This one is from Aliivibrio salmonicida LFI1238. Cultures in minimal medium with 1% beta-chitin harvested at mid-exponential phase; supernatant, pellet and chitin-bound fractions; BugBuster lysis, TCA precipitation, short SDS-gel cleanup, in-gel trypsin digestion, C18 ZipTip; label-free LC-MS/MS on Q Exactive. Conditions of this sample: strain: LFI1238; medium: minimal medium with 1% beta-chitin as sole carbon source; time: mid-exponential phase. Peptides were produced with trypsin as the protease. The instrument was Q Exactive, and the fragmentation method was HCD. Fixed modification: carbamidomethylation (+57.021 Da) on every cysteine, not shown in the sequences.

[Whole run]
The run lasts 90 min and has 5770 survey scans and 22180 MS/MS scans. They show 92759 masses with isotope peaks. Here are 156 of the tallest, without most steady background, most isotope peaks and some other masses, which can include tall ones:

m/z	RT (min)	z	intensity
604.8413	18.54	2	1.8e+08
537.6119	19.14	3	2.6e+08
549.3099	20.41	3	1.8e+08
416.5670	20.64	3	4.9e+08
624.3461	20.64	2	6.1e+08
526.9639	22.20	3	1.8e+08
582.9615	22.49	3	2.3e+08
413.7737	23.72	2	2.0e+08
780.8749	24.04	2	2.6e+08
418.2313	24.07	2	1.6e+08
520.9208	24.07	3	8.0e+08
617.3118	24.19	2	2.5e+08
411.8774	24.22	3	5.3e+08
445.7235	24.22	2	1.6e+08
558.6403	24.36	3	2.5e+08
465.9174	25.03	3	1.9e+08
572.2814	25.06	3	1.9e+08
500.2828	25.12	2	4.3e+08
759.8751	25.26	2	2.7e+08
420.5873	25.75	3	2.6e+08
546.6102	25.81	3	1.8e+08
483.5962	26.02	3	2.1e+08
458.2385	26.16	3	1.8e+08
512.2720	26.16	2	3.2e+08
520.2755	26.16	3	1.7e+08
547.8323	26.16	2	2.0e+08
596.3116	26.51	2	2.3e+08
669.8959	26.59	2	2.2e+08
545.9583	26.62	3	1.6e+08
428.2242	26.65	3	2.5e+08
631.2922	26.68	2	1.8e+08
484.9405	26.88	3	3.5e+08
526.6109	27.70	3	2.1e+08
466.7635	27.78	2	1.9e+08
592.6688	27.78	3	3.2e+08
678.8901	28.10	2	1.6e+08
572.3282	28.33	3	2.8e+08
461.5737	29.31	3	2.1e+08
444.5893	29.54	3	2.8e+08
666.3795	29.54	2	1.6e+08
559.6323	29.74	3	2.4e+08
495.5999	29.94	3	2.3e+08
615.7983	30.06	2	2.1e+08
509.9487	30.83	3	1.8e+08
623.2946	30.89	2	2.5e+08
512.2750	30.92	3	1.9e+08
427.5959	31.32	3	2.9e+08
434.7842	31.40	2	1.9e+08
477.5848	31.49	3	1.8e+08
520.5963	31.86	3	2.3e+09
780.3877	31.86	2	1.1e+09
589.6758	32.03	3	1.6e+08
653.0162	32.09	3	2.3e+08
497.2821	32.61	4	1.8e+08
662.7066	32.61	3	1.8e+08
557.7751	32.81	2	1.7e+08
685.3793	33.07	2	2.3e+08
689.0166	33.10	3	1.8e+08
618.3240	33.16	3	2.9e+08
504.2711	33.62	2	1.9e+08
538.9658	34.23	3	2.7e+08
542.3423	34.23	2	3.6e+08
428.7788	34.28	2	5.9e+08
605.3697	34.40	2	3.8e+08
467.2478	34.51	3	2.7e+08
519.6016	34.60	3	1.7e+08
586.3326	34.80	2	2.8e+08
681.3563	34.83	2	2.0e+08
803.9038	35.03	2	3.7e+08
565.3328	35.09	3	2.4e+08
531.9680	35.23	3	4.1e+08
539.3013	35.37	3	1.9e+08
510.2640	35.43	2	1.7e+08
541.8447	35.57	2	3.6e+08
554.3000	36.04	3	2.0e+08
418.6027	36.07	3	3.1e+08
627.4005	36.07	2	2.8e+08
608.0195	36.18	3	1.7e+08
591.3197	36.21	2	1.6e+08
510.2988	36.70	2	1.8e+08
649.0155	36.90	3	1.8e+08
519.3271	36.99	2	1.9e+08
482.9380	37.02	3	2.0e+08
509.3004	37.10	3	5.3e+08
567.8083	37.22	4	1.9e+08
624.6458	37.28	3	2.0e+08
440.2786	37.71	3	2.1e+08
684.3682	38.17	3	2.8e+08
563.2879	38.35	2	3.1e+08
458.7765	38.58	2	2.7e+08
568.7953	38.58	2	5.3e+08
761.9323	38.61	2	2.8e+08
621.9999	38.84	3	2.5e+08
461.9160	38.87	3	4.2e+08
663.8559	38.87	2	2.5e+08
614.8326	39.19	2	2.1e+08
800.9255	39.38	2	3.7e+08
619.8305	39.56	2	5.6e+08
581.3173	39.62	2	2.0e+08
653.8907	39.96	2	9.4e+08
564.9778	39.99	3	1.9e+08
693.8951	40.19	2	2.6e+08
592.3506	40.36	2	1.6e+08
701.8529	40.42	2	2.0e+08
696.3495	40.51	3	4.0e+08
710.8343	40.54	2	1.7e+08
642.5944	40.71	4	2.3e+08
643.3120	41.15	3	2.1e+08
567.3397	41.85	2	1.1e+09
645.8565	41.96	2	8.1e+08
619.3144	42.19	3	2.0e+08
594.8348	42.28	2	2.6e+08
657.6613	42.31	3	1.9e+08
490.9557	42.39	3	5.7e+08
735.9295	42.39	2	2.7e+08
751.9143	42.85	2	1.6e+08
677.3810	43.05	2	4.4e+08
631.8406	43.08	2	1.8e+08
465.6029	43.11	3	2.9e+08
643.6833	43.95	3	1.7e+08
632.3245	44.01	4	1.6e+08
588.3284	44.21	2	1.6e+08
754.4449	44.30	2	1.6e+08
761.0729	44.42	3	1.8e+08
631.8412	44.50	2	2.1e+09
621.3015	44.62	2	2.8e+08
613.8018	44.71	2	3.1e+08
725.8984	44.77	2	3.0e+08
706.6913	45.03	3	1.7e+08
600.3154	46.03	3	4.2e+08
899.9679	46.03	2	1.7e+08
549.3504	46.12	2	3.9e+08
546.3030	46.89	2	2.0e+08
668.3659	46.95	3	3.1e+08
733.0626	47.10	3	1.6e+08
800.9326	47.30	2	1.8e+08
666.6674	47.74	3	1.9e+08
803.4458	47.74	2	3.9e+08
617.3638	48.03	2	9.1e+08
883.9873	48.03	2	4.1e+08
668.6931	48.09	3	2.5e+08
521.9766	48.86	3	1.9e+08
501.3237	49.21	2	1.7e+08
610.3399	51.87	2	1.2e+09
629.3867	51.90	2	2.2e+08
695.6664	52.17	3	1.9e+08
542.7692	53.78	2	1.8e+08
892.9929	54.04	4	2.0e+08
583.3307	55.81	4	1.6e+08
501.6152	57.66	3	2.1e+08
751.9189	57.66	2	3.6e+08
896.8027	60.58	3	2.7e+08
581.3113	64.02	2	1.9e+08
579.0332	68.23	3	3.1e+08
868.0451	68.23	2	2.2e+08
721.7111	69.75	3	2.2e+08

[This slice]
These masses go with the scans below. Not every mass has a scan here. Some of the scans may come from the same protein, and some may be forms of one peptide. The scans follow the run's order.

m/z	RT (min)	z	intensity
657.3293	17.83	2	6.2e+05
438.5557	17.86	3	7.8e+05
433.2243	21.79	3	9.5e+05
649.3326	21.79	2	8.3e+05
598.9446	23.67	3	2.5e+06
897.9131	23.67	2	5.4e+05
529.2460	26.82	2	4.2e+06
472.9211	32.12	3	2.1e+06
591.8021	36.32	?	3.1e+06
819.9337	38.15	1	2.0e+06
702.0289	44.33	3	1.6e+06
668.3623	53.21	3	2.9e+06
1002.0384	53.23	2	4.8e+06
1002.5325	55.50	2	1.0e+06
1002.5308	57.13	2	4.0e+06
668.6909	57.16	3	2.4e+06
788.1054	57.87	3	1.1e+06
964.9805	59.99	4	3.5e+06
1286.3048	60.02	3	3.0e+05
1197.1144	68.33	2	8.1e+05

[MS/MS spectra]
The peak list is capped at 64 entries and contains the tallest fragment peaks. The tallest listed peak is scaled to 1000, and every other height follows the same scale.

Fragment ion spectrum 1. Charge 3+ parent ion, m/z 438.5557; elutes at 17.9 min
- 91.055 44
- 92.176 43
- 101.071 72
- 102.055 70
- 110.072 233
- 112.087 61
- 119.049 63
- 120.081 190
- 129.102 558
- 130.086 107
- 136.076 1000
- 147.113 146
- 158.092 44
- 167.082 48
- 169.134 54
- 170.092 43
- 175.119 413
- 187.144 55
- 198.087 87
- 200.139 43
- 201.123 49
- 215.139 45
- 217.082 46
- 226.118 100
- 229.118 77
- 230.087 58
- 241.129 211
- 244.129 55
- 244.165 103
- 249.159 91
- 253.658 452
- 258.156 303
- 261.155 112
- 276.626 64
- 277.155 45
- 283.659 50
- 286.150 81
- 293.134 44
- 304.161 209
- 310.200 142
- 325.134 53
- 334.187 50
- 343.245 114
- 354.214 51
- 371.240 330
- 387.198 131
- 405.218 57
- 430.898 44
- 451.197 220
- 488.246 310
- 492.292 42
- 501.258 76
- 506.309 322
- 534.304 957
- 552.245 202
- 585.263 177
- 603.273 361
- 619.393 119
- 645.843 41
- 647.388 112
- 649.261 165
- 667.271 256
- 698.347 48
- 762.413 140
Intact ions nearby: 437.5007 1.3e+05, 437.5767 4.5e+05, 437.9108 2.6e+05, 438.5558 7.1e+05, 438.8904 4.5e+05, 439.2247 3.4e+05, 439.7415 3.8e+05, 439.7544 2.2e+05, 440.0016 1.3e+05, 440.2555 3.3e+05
Leading candidate: TRLYLDTM(ox)ER (0.99)
Matched peaks:
102.055,Imm-E
112.087,Imm-R-NH3
136.076,Imm-Y
158.092,y1-NH3
175.119,y1
201.123,int LD-CO
217.082,int DT
229.118,int LD
241.129,b2-NH3
249.159,int LY-CO
258.156,b2
276.626,y4++
277.155,int LY
286.150,y2-H2O
304.161,y2
325.134,y5-H2O++
343.245,a3
354.214,b3-NH3
371.240,b3
387.198,y3-CH4SO
451.197,y3
488.246,y4-CH4SO
506.309,a4
534.304,b4
552.245,y4
603.273,y5-CH4SO
619.393,a5
647.388,b5
649.261,y5-H2O
667.271,y5
762.413,b6

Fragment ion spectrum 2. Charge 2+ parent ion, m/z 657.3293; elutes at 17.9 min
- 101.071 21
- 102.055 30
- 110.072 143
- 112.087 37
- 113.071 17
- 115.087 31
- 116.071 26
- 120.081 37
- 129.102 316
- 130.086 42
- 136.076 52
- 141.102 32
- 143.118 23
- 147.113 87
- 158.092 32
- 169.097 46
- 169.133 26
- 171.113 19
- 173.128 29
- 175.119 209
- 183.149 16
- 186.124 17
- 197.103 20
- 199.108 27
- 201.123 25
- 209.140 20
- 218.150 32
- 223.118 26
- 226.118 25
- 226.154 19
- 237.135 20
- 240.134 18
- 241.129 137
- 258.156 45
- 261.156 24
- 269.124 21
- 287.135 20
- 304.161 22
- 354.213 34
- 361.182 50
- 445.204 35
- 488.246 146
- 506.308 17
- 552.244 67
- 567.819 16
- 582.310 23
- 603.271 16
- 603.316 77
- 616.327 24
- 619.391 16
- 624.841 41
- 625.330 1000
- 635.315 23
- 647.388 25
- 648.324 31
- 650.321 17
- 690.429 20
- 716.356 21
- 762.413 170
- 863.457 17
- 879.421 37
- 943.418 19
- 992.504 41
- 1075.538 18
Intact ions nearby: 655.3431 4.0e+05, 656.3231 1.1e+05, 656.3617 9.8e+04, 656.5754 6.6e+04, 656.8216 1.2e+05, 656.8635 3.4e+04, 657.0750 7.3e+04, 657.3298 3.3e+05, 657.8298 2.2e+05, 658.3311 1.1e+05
Same neutral mass as scan 1, in a different charge state and at about the same time. The peaks in common include that scan's b2, b5, b6, y1, y2 and y4.
Leading candidate: TRLYLDTM(ox)ER (0.99)
Matched peaks:
102.055,Imm-E
112.087,Imm-R-NH3
136.076,Imm-Y
158.092,y1-NH3
175.119,y1
241.129,b2-NH3
258.156,b2
287.135,y2-NH3
304.161,y2
354.213,b3-NH3
488.246,y4-CH4SO
552.244,y4
603.271,y5-CH4SO
619.391,a5
625.330,p-CH4SO++
647.388,b5
648.324,p-H2O++
716.356,y6-CH4SO
762.413,b6
863.457,b7
879.421,y7-CH4SO
943.418,y7
992.504,y8-CH4SO
1075.538,b9-CH4SO

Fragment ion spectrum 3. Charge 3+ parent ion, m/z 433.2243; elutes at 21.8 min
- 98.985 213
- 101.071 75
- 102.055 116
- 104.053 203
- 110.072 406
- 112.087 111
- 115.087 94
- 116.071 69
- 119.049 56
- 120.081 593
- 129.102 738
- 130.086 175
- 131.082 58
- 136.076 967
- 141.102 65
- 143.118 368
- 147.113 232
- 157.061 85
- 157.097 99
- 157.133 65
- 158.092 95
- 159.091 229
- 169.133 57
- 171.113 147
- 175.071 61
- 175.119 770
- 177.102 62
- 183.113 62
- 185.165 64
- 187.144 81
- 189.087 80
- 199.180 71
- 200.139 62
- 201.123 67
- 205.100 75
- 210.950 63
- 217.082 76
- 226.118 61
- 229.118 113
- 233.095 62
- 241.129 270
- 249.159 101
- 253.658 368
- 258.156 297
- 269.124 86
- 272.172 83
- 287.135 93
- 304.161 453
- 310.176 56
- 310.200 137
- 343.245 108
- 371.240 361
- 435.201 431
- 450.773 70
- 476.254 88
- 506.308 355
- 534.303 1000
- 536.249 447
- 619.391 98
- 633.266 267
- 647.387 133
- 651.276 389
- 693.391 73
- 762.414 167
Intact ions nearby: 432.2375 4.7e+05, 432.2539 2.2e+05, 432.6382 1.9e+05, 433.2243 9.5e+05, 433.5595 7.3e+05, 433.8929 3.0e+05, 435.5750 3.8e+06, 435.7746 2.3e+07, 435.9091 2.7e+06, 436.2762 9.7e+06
Compared with scan 2, the neutral mass is about 15.99 Da lighter. The peaks in common include that scan's b2, b5, b6, y1 and y2. Shifted by that mass: that scan's y4 to 536.249.
Leading candidate: TRLYLDTMER (0.99)
Matched peaks:
102.055,Imm-E
104.053,Imm-M
112.087,Imm-R-NH3
136.076,Imm-Y
158.092,y1-NH3
175.119,y1
189.087,int DT-CO
201.123,int LD-CO
205.100,int TM-CO
217.082,int DT
229.118,int LD
233.095,int TM
241.129,b2-NH3
258.156,b2
287.135,y2-NH3
304.161,y2
343.245,a3
371.240,b3
435.201,y3
506.308,a4
534.303,b4
536.249,y4
619.391,a5
633.266,y5-H2O
647.387,b5
651.276,y5
762.414,b6

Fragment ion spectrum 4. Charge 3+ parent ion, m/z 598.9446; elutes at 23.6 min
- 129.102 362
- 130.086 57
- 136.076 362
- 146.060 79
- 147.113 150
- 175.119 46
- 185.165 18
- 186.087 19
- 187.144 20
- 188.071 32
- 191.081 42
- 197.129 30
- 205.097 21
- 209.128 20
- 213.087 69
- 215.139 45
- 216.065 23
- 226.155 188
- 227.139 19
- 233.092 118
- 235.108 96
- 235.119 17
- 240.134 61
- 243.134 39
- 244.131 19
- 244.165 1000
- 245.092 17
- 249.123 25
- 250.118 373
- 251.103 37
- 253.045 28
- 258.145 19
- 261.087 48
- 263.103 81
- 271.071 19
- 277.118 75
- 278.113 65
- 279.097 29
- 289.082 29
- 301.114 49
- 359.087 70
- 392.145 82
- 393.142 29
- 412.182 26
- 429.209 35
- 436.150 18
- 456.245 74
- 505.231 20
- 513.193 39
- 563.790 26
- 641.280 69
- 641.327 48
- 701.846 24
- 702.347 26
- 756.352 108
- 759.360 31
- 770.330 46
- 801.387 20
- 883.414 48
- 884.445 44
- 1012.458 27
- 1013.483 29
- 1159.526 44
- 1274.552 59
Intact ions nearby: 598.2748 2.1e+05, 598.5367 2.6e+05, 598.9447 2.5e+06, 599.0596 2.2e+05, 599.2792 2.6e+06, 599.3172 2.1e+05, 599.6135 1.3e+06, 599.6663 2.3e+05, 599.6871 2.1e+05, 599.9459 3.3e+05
Leading candidate: NYDFELEKN(deam)GQPDPK (0.99)
Matched peaks:
129.102,y1-H2O
130.086,y1-NH3
136.076,Imm-Y
147.113,y1
186.087,int GQ
213.087,int PD
215.139,int EL-CO
226.155,y2-H2O
227.139,y2-NH3
235.108,int DF-CO
240.134,int EK-H2O
243.134,int EL
244.131,int KN(deam)
244.165,y2
249.123,int FE-CO
250.118,a2
251.103,int YD-CO
258.145,int EK
261.087,b2-NH3
263.103,int DF
277.118,int FE
278.113,b2
279.097,int YD
301.114,int N(deam)GQ
392.145,int DFE
393.142,b3
429.209,int KN(deam)GQ
456.245,y4
505.231,int DFEL
563.790,y10++
641.327,y6
701.846,y12++
702.347,y12++ 13C
756.352,y7
759.360,y13++
884.445,y8
1013.483,y9

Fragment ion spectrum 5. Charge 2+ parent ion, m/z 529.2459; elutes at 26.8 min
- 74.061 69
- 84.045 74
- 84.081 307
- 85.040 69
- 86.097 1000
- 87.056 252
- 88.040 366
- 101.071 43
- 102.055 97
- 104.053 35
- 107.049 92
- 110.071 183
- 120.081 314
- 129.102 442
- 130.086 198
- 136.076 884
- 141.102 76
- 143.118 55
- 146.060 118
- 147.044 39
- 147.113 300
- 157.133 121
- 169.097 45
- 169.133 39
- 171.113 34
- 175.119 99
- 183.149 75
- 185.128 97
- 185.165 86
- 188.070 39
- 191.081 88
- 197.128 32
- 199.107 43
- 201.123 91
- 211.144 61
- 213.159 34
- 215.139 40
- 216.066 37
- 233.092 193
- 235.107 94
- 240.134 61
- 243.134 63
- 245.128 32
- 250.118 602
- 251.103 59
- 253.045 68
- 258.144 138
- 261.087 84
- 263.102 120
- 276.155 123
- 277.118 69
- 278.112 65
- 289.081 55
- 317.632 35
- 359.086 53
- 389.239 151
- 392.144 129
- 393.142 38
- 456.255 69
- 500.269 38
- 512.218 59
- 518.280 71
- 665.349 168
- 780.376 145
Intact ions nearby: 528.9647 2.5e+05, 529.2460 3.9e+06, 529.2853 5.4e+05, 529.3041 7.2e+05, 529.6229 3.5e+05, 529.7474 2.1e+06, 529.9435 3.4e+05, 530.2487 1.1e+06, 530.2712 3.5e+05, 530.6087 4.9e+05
Against scan 4, the neutral mass is about 737.33 Da lighter. The peaks in common include scan 4's b2, b3 and y1. Moved by the same mass: scan 4's y9 to 276.155 (y2 here).
Leading candidate: NYDFELEK (0.99)
Matched peaks:
84.045,Imm-E-H2O
84.081,Imm-K-NH3
86.097,Imm-L/I
87.056,a1
88.040,Imm-D
102.055,Imm-E
120.081,Imm-F
129.102,y1-H2O
130.086,y1-NH3
136.076,Imm-Y
147.113,y1
215.139,int EL-CO
235.107,int DF-CO
243.134,int EL
250.118,a2
258.144,y2-H2O
261.087,b2-NH3
263.102,int DF
276.155,y2
277.118,int FE
278.112,b2
389.239,y3
392.144,int DFE
393.142,b3
500.269,y4-H2O
518.280,y4
665.349,y5
780.376,y6

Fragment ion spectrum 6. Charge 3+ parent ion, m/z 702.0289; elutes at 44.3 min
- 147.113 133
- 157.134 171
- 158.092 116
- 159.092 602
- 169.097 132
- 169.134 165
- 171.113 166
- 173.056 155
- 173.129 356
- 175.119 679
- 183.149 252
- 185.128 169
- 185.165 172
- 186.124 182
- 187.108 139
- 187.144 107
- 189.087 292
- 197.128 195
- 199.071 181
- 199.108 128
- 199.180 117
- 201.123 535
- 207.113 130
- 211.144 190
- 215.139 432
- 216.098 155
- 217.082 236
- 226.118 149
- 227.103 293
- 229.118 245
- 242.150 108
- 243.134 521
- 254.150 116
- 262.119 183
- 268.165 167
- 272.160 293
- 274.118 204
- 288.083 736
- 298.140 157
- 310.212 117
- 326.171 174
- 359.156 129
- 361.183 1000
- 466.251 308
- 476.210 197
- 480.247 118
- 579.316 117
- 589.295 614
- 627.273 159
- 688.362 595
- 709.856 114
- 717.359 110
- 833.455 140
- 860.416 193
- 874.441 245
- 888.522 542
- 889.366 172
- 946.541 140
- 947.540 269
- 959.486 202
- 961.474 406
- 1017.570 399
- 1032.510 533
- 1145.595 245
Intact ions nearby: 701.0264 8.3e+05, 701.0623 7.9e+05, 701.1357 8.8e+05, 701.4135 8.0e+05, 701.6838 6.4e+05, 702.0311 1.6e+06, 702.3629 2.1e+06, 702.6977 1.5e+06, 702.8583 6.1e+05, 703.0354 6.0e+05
Leading candidate: IEIKDM(ox)NVIASWVIDGER (0.99)
Matched peaks:
157.134,int IA-CO
158.092,y1-NH3
159.092,Imm-W
173.056,int DG
175.119,y1
185.128,int IA
201.123,int ID-CO
215.139,a2
229.118,int ID
243.134,b2
254.150,int IAS-H2O
272.160,int IAS
274.118,int SW
361.183,y3
476.210,y4
480.247,b8++
589.295,y5
688.362,y6
860.416,b7
874.441,y7
959.486,b8
961.474,y8
1032.510,y9
1145.595,y10

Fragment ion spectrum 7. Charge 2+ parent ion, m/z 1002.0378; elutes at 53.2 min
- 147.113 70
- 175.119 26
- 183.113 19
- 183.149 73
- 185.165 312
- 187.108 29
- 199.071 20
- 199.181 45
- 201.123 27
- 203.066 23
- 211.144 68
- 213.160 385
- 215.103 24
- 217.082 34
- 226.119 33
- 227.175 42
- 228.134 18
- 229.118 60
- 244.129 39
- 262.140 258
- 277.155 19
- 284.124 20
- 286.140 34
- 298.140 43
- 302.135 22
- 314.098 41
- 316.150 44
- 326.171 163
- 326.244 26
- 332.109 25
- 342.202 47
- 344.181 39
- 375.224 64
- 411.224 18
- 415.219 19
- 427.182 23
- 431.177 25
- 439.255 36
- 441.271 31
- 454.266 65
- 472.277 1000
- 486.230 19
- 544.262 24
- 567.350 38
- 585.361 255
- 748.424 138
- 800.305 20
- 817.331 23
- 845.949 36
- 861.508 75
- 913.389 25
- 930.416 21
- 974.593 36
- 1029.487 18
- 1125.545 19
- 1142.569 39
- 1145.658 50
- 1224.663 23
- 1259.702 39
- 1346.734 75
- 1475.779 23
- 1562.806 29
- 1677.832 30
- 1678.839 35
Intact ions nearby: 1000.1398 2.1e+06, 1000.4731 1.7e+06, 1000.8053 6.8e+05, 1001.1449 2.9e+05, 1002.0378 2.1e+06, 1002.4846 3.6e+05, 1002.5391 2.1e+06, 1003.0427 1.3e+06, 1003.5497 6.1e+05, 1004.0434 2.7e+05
Leading candidate: VLIDSESNGNLLYLPLDK (0.99)
Matched peaks:
147.113,y1
183.149,int LP-CO
185.165,a2
199.071,int SE-H2O
199.181,int LI-CO
201.123,int ID-CO
203.066,int DS
211.144,int LP
213.160,b2
217.082,int SE
227.175,int LI
228.134,int NL
229.118,int ID
244.129,y2-H2O
262.140,y2
277.155,int LY
298.140,int IDS-H2O
314.098,int DSE-H2O
316.150,int IDS
326.171,int PLD
326.244,b3
332.109,int DSE
342.202,int LID
375.224,y3
439.255,int LPLD
441.271,b4
454.266,y4-H2O
472.277,y4
567.350,y5-H2O
585.361,y5
748.424,y6
861.508,y7
974.593,y8
1029.487,b10
1125.545,b11-NH3
1142.569,b11
1145.658,y10
1259.702,y11
1346.734,y12
1475.779,y13
1562.806,y14
1677.832,y15
1678.839,y15 13C

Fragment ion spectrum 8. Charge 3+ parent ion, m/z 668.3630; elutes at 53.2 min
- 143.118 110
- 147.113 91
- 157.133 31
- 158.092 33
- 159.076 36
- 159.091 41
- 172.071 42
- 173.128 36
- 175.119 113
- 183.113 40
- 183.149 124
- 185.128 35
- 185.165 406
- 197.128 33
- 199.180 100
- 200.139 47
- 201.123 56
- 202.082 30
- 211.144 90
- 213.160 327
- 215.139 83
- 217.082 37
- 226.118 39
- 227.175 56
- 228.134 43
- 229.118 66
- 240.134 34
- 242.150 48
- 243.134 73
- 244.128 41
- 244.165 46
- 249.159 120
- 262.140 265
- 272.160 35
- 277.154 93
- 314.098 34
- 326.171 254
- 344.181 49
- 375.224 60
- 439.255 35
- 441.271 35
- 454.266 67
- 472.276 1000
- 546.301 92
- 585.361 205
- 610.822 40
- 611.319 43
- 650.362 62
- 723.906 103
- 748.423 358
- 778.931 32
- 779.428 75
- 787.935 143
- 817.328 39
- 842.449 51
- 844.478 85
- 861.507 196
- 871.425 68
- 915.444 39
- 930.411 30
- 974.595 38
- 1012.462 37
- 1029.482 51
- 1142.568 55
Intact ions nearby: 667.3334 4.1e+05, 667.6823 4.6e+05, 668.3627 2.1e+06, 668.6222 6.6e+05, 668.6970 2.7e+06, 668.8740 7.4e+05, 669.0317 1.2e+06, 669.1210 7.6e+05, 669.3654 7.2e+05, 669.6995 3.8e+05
Same neutral mass as scan 7, in a different charge state and at about the same time. The peaks in common include scan 7's y1, y2, y3, y4, y5, y6, y7 and y8.
Leading candidate: VLIDSESNGNLLYLPLDK (0.99)
Matched peaks:
147.113,y1
172.071,int NG
183.149,int LP-CO
185.165,a2
199.180,int LI-CO
200.139,int NL-CO
201.123,int ID-CO
202.082,int SN
211.144,int LP
213.160,b2
217.082,int SE
227.175,int LI
228.134,int NL
229.118,int ID
244.128,y2-H2O
249.159,int LY-CO
262.140,y2
277.154,int LY
326.171,int PLD
375.224,y3
439.255,int LPLD
441.271,b4
454.266,y4-H2O
472.276,y4
585.361,y5
748.423,y6
844.478,y7-NH3
861.507,y7
915.444,b9
974.595,y8
1012.462,b10-NH3
1029.482,b10
1142.568,b11

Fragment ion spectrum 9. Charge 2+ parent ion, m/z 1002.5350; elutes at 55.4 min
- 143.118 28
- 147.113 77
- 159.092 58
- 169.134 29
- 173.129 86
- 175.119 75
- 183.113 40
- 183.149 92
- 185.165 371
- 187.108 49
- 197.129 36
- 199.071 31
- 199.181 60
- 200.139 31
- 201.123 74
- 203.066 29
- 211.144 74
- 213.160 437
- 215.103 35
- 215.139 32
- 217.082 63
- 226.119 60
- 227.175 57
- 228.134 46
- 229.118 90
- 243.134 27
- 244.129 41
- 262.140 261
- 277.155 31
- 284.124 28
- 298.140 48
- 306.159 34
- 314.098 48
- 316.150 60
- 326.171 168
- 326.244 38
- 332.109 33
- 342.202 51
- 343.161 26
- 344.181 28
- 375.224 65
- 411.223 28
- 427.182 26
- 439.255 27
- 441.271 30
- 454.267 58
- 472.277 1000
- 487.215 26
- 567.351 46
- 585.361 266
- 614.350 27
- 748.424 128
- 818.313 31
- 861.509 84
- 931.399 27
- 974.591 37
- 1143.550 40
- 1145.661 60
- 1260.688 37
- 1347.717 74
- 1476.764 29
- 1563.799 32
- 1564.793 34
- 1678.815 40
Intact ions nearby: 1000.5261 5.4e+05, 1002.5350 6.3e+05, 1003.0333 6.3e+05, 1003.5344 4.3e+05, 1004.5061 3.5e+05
Against scan 8, the neutral mass is about 0.99 Da heavier. The peaks in common include that scan's y1, y2, y3, y4, y5, y6, y7 and y8. Moved by the same mass: that scan's b11 to 1143.550.
Leading candidate: VLIDSESN(deam)GNLLYLPLDK (0.98)
Matched peaks:
147.113,y1
183.149,int LP-CO
185.165,a2
199.071,int SE-H2O
199.181,int LI-CO
200.139,int NL-CO
201.123,int ID-CO
203.066,int DS
211.144,int LP
213.160,b2
217.082,int SE
227.175,int LI
228.134,int NL
229.118,int ID
244.129,y2-H2O
262.140,y2
277.155,int LY
298.140,int IDS-H2O
314.098,int DSE-H2O
316.150,int IDS
326.171,int PLD
326.244,b3
332.109,int DSE
342.202,int LID
375.224,y3
439.255,int LPLD
441.271,b4
454.267,y4-H2O
472.277,y4
567.351,y5-H2O
585.361,y5
748.424,y6
861.509,y7
974.591,y8
1143.550,b11
1145.661,y10
1260.688,y11
1347.717,y12
1476.764,y13
1563.799,y14
1564.793,y14 13C
1678.815,y15

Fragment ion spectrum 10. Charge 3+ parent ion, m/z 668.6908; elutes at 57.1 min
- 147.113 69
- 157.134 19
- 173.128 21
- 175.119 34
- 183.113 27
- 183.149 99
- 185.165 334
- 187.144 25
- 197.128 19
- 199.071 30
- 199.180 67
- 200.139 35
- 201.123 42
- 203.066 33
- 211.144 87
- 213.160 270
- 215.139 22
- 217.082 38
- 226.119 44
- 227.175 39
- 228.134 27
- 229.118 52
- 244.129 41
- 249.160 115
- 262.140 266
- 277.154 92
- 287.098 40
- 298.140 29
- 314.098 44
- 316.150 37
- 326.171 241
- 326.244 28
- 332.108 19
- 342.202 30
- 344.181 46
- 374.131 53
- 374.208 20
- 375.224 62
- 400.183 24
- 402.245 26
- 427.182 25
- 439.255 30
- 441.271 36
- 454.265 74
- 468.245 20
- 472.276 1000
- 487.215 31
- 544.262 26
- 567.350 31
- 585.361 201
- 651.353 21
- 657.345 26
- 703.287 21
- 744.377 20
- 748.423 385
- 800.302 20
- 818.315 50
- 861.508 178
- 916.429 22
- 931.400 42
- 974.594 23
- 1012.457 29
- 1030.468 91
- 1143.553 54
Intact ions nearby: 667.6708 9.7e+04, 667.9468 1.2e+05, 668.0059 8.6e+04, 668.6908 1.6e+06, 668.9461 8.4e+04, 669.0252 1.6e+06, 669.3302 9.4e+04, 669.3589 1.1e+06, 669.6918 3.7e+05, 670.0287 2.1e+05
The same neutral mass as scan 9, at another charge, but 2 min later. Recurring here: scan 9's y1, y2, y3, y4, y5, y6, y7 and y8.
Leading candidate: VLIDSESN(deam)GNLLYLPLDK (0.90); VLIDSESNGN(deam)LLYLPLDK (0.05)
Matched peaks (top candidate):
147.113,y1
183.149,int LP-CO
185.165,a2
199.071,int SE-H2O
199.180,int LI-CO
200.139,int NL-CO
201.123,int ID-CO
203.066,int DS
211.144,int LP
213.160,b2
217.082,int SE
227.175,int LI
228.134,int NL
229.118,int ID
244.129,y2-H2O
249.160,int LY-CO
262.140,y2
277.154,int LY
287.098,int N(deam)GN
298.140,int IDS-H2O
314.098,int DSE-H2O
316.150,int IDS
326.171,int PLD
326.244,b3
332.108,int DSE
342.202,int LID
374.131,int SN(deam)GN
374.208,int YLP
375.224,y3
400.183,int N(deam)GNL
439.255,int LPLD
441.271,b4
454.265,y4-H2O
472.276,y4
567.350,y5-H2O
585.361,y5
657.345,b6
744.377,b7
748.423,y6
861.508,y7
916.429,b9
974.594,y8
1012.457,b10-H2O
1030.468,b10
1143.553,b11

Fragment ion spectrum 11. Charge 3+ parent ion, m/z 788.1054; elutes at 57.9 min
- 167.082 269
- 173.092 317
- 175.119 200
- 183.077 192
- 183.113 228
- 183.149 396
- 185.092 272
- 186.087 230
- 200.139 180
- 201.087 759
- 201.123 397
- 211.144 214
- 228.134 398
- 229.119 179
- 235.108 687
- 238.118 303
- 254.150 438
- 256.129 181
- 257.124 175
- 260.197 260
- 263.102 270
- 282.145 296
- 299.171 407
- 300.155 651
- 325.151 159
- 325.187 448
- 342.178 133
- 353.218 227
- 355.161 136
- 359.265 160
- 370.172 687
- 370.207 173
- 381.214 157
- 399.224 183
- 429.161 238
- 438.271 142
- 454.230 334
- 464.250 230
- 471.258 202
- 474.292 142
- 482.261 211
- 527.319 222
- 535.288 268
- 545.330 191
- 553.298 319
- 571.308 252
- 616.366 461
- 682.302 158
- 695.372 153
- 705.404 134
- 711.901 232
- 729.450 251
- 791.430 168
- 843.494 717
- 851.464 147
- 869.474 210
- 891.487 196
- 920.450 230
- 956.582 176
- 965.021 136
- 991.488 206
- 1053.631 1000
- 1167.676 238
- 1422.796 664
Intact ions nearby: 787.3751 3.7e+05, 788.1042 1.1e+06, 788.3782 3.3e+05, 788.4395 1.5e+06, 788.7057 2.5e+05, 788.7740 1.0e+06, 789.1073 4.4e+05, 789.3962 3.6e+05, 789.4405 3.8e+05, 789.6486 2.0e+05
Leading candidate: EAVVTAINAAPSANPINIAADVLK (0.99)
Matched peaks:
167.082,int PS-H2O
173.092,a2
183.077,b2-H2O
183.113,int VT-H2O
183.149,int PI-CO
185.092,int PS
186.087,int NA
200.139,int IN-CO
201.087,b2
201.123,int VT
211.144,int PI
228.134,int IN
238.118,int APS-H2O
256.129,int APS
257.124,int NAA
260.197,y2
282.145,b3-H2O
299.171,int AIN
300.155,b3
325.187,int NPI
359.265,y3
370.172,int PSAN
370.207,int AINA
381.214,b4-H2O
399.224,b4
438.271,int PINI
474.292,y4
482.261,b5-H2O
527.319,y10++
545.330,y5
553.298,b6-H2O
571.308,b6
616.366,y6
711.901,y14++
729.450,y7
843.494,y8
851.464,b9-H2O
869.474,b9
956.582,y9
1053.631,y10
1167.676,y11
1422.796,y14

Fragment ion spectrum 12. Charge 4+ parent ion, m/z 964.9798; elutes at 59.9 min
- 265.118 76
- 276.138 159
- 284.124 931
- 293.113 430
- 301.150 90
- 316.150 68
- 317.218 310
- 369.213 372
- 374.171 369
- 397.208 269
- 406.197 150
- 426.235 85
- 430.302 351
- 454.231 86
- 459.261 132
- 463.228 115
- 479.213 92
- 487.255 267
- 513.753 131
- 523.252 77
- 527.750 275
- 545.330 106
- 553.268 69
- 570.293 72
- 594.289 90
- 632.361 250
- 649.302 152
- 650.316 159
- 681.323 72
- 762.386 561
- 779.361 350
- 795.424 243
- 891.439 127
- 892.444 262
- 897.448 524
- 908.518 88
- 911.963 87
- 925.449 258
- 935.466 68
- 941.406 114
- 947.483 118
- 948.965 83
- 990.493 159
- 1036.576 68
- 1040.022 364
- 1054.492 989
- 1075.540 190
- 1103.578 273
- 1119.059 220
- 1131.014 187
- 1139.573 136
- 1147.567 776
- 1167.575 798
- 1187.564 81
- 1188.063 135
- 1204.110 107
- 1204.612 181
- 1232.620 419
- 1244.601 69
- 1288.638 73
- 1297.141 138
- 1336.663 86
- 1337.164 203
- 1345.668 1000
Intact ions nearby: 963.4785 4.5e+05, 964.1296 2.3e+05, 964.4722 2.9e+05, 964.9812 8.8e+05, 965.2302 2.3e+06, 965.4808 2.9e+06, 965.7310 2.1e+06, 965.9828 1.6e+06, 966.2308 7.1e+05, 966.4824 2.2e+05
Leading candidate: M(ox)KPEFIYEIPEGLGSAGQATAEREAEQLYSDLIGK (0.99)
Matched peaks:
265.118,int YE-CO
276.138,b2
284.124,int PEG
293.113,int YE
301.150,int QAT
316.150,b5-H2O++
317.218,y3
374.171,int PEF
397.208,int IPEG
406.197,int IYE
430.302,y4
454.231,int PEGLG
463.228,b7++
479.213,int LYSD
487.255,int PEFI
527.750,b8++
545.330,y5
553.268,int EFIY
632.361,y6
649.302,b5
650.316,int PEFIY
762.386,b6
779.361,int PEFIYE
795.424,y7
897.448,y26+++
911.963,y16++
925.449,b7
947.483,y17++
990.493,b8-CH4SO
1036.576,y9
1040.022,y19++
1054.492,b8
1075.540,y20++
1103.578,b9-CH4SO
1119.059,y21++
1147.567,y22++
1167.575,b9
1204.110,y23++
1204.612,y23++ 13C
1232.620,y24++
1288.638,y25-NH3++
1297.141,y25++
1336.663,y26-H2O++
1337.164,y26-NH3++
1345.668,y26++

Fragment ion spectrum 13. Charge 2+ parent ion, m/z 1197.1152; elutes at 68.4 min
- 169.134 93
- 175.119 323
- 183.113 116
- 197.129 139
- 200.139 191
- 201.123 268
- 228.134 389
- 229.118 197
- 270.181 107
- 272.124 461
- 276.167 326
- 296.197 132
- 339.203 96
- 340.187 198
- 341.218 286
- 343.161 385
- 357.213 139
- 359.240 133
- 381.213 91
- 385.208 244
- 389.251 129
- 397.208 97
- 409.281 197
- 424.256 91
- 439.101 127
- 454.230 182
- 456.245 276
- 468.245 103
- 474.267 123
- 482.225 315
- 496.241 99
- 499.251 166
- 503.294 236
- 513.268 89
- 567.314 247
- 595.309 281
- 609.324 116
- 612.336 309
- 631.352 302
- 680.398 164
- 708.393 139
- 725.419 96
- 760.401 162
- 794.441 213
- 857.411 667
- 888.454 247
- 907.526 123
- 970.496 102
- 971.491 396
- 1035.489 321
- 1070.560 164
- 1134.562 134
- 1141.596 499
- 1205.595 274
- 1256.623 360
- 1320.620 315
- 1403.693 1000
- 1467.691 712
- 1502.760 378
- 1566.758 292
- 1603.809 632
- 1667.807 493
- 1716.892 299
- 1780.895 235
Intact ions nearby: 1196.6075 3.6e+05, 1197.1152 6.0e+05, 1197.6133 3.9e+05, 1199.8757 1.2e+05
Leading candidate: unidentified

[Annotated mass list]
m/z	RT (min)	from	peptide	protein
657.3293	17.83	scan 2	TRLYLDTM(ox)ER	hflK
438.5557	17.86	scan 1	TRLYLDTM(ox)ER	hflK
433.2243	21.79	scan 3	TRLYLDTMER	hflK
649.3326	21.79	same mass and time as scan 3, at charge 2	TRLYLDTMER	hflK
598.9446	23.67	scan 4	NYDFELEKN(deam)GQPDPK	hflK
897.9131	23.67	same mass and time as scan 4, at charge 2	NYDFELEKN(deam)GQPDPK	hflK
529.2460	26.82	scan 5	NYDFELEK	hflK
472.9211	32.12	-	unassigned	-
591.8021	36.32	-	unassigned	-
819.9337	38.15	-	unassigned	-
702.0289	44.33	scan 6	IEIKDM(ox)NVIASWVIDGER	Uncharacterized protein (B6ERD0)
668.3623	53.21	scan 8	VLIDSESNGNLLYLPLDK	hflK
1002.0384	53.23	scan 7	VLIDSESNGNLLYLPLDK	hflK
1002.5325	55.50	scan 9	VLIDSESN(deam)GNLLYLPLDK	hflK
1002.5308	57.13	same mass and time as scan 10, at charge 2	VLIDSESN(deam)GNLLYLPLDK (site uncertain)	hflK
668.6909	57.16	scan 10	VLIDSESN(deam)GNLLYLPLDK (site uncertain)	hflK
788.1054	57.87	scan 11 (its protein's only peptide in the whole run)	EAVVTAINAAPSANPINIAADVLK	Integral membrane component of multidrug efflux system (B6EP35) (rests on one peptide)
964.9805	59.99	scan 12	M(ox)KPEFIYEIPEGLGSAGQATAEREAEQLYSDLIGK	Uncharacterized protein (B6ERD0)
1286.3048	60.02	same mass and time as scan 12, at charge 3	M(ox)KPEFIYEIPEGLGSAGQATAEREAEQLYSDLIGK	Uncharacterized protein (B6ERD0)
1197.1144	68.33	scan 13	unassigned	-

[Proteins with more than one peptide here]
- Scans 1, 2, 3, 4, 5, 7, 8, 9 and 10: 4 peptides of Protein HflK (hflK, B6EMQ5). These scans cover residues 323-332, 340-357 and 379-393 of its 407 residues.
- Scans 6 and 12: 2 peptides of Uncharacterized protein (VSAL_II0509, B6ERD0). These scans cover residues 16-50 and 60-77 of its 81 residues.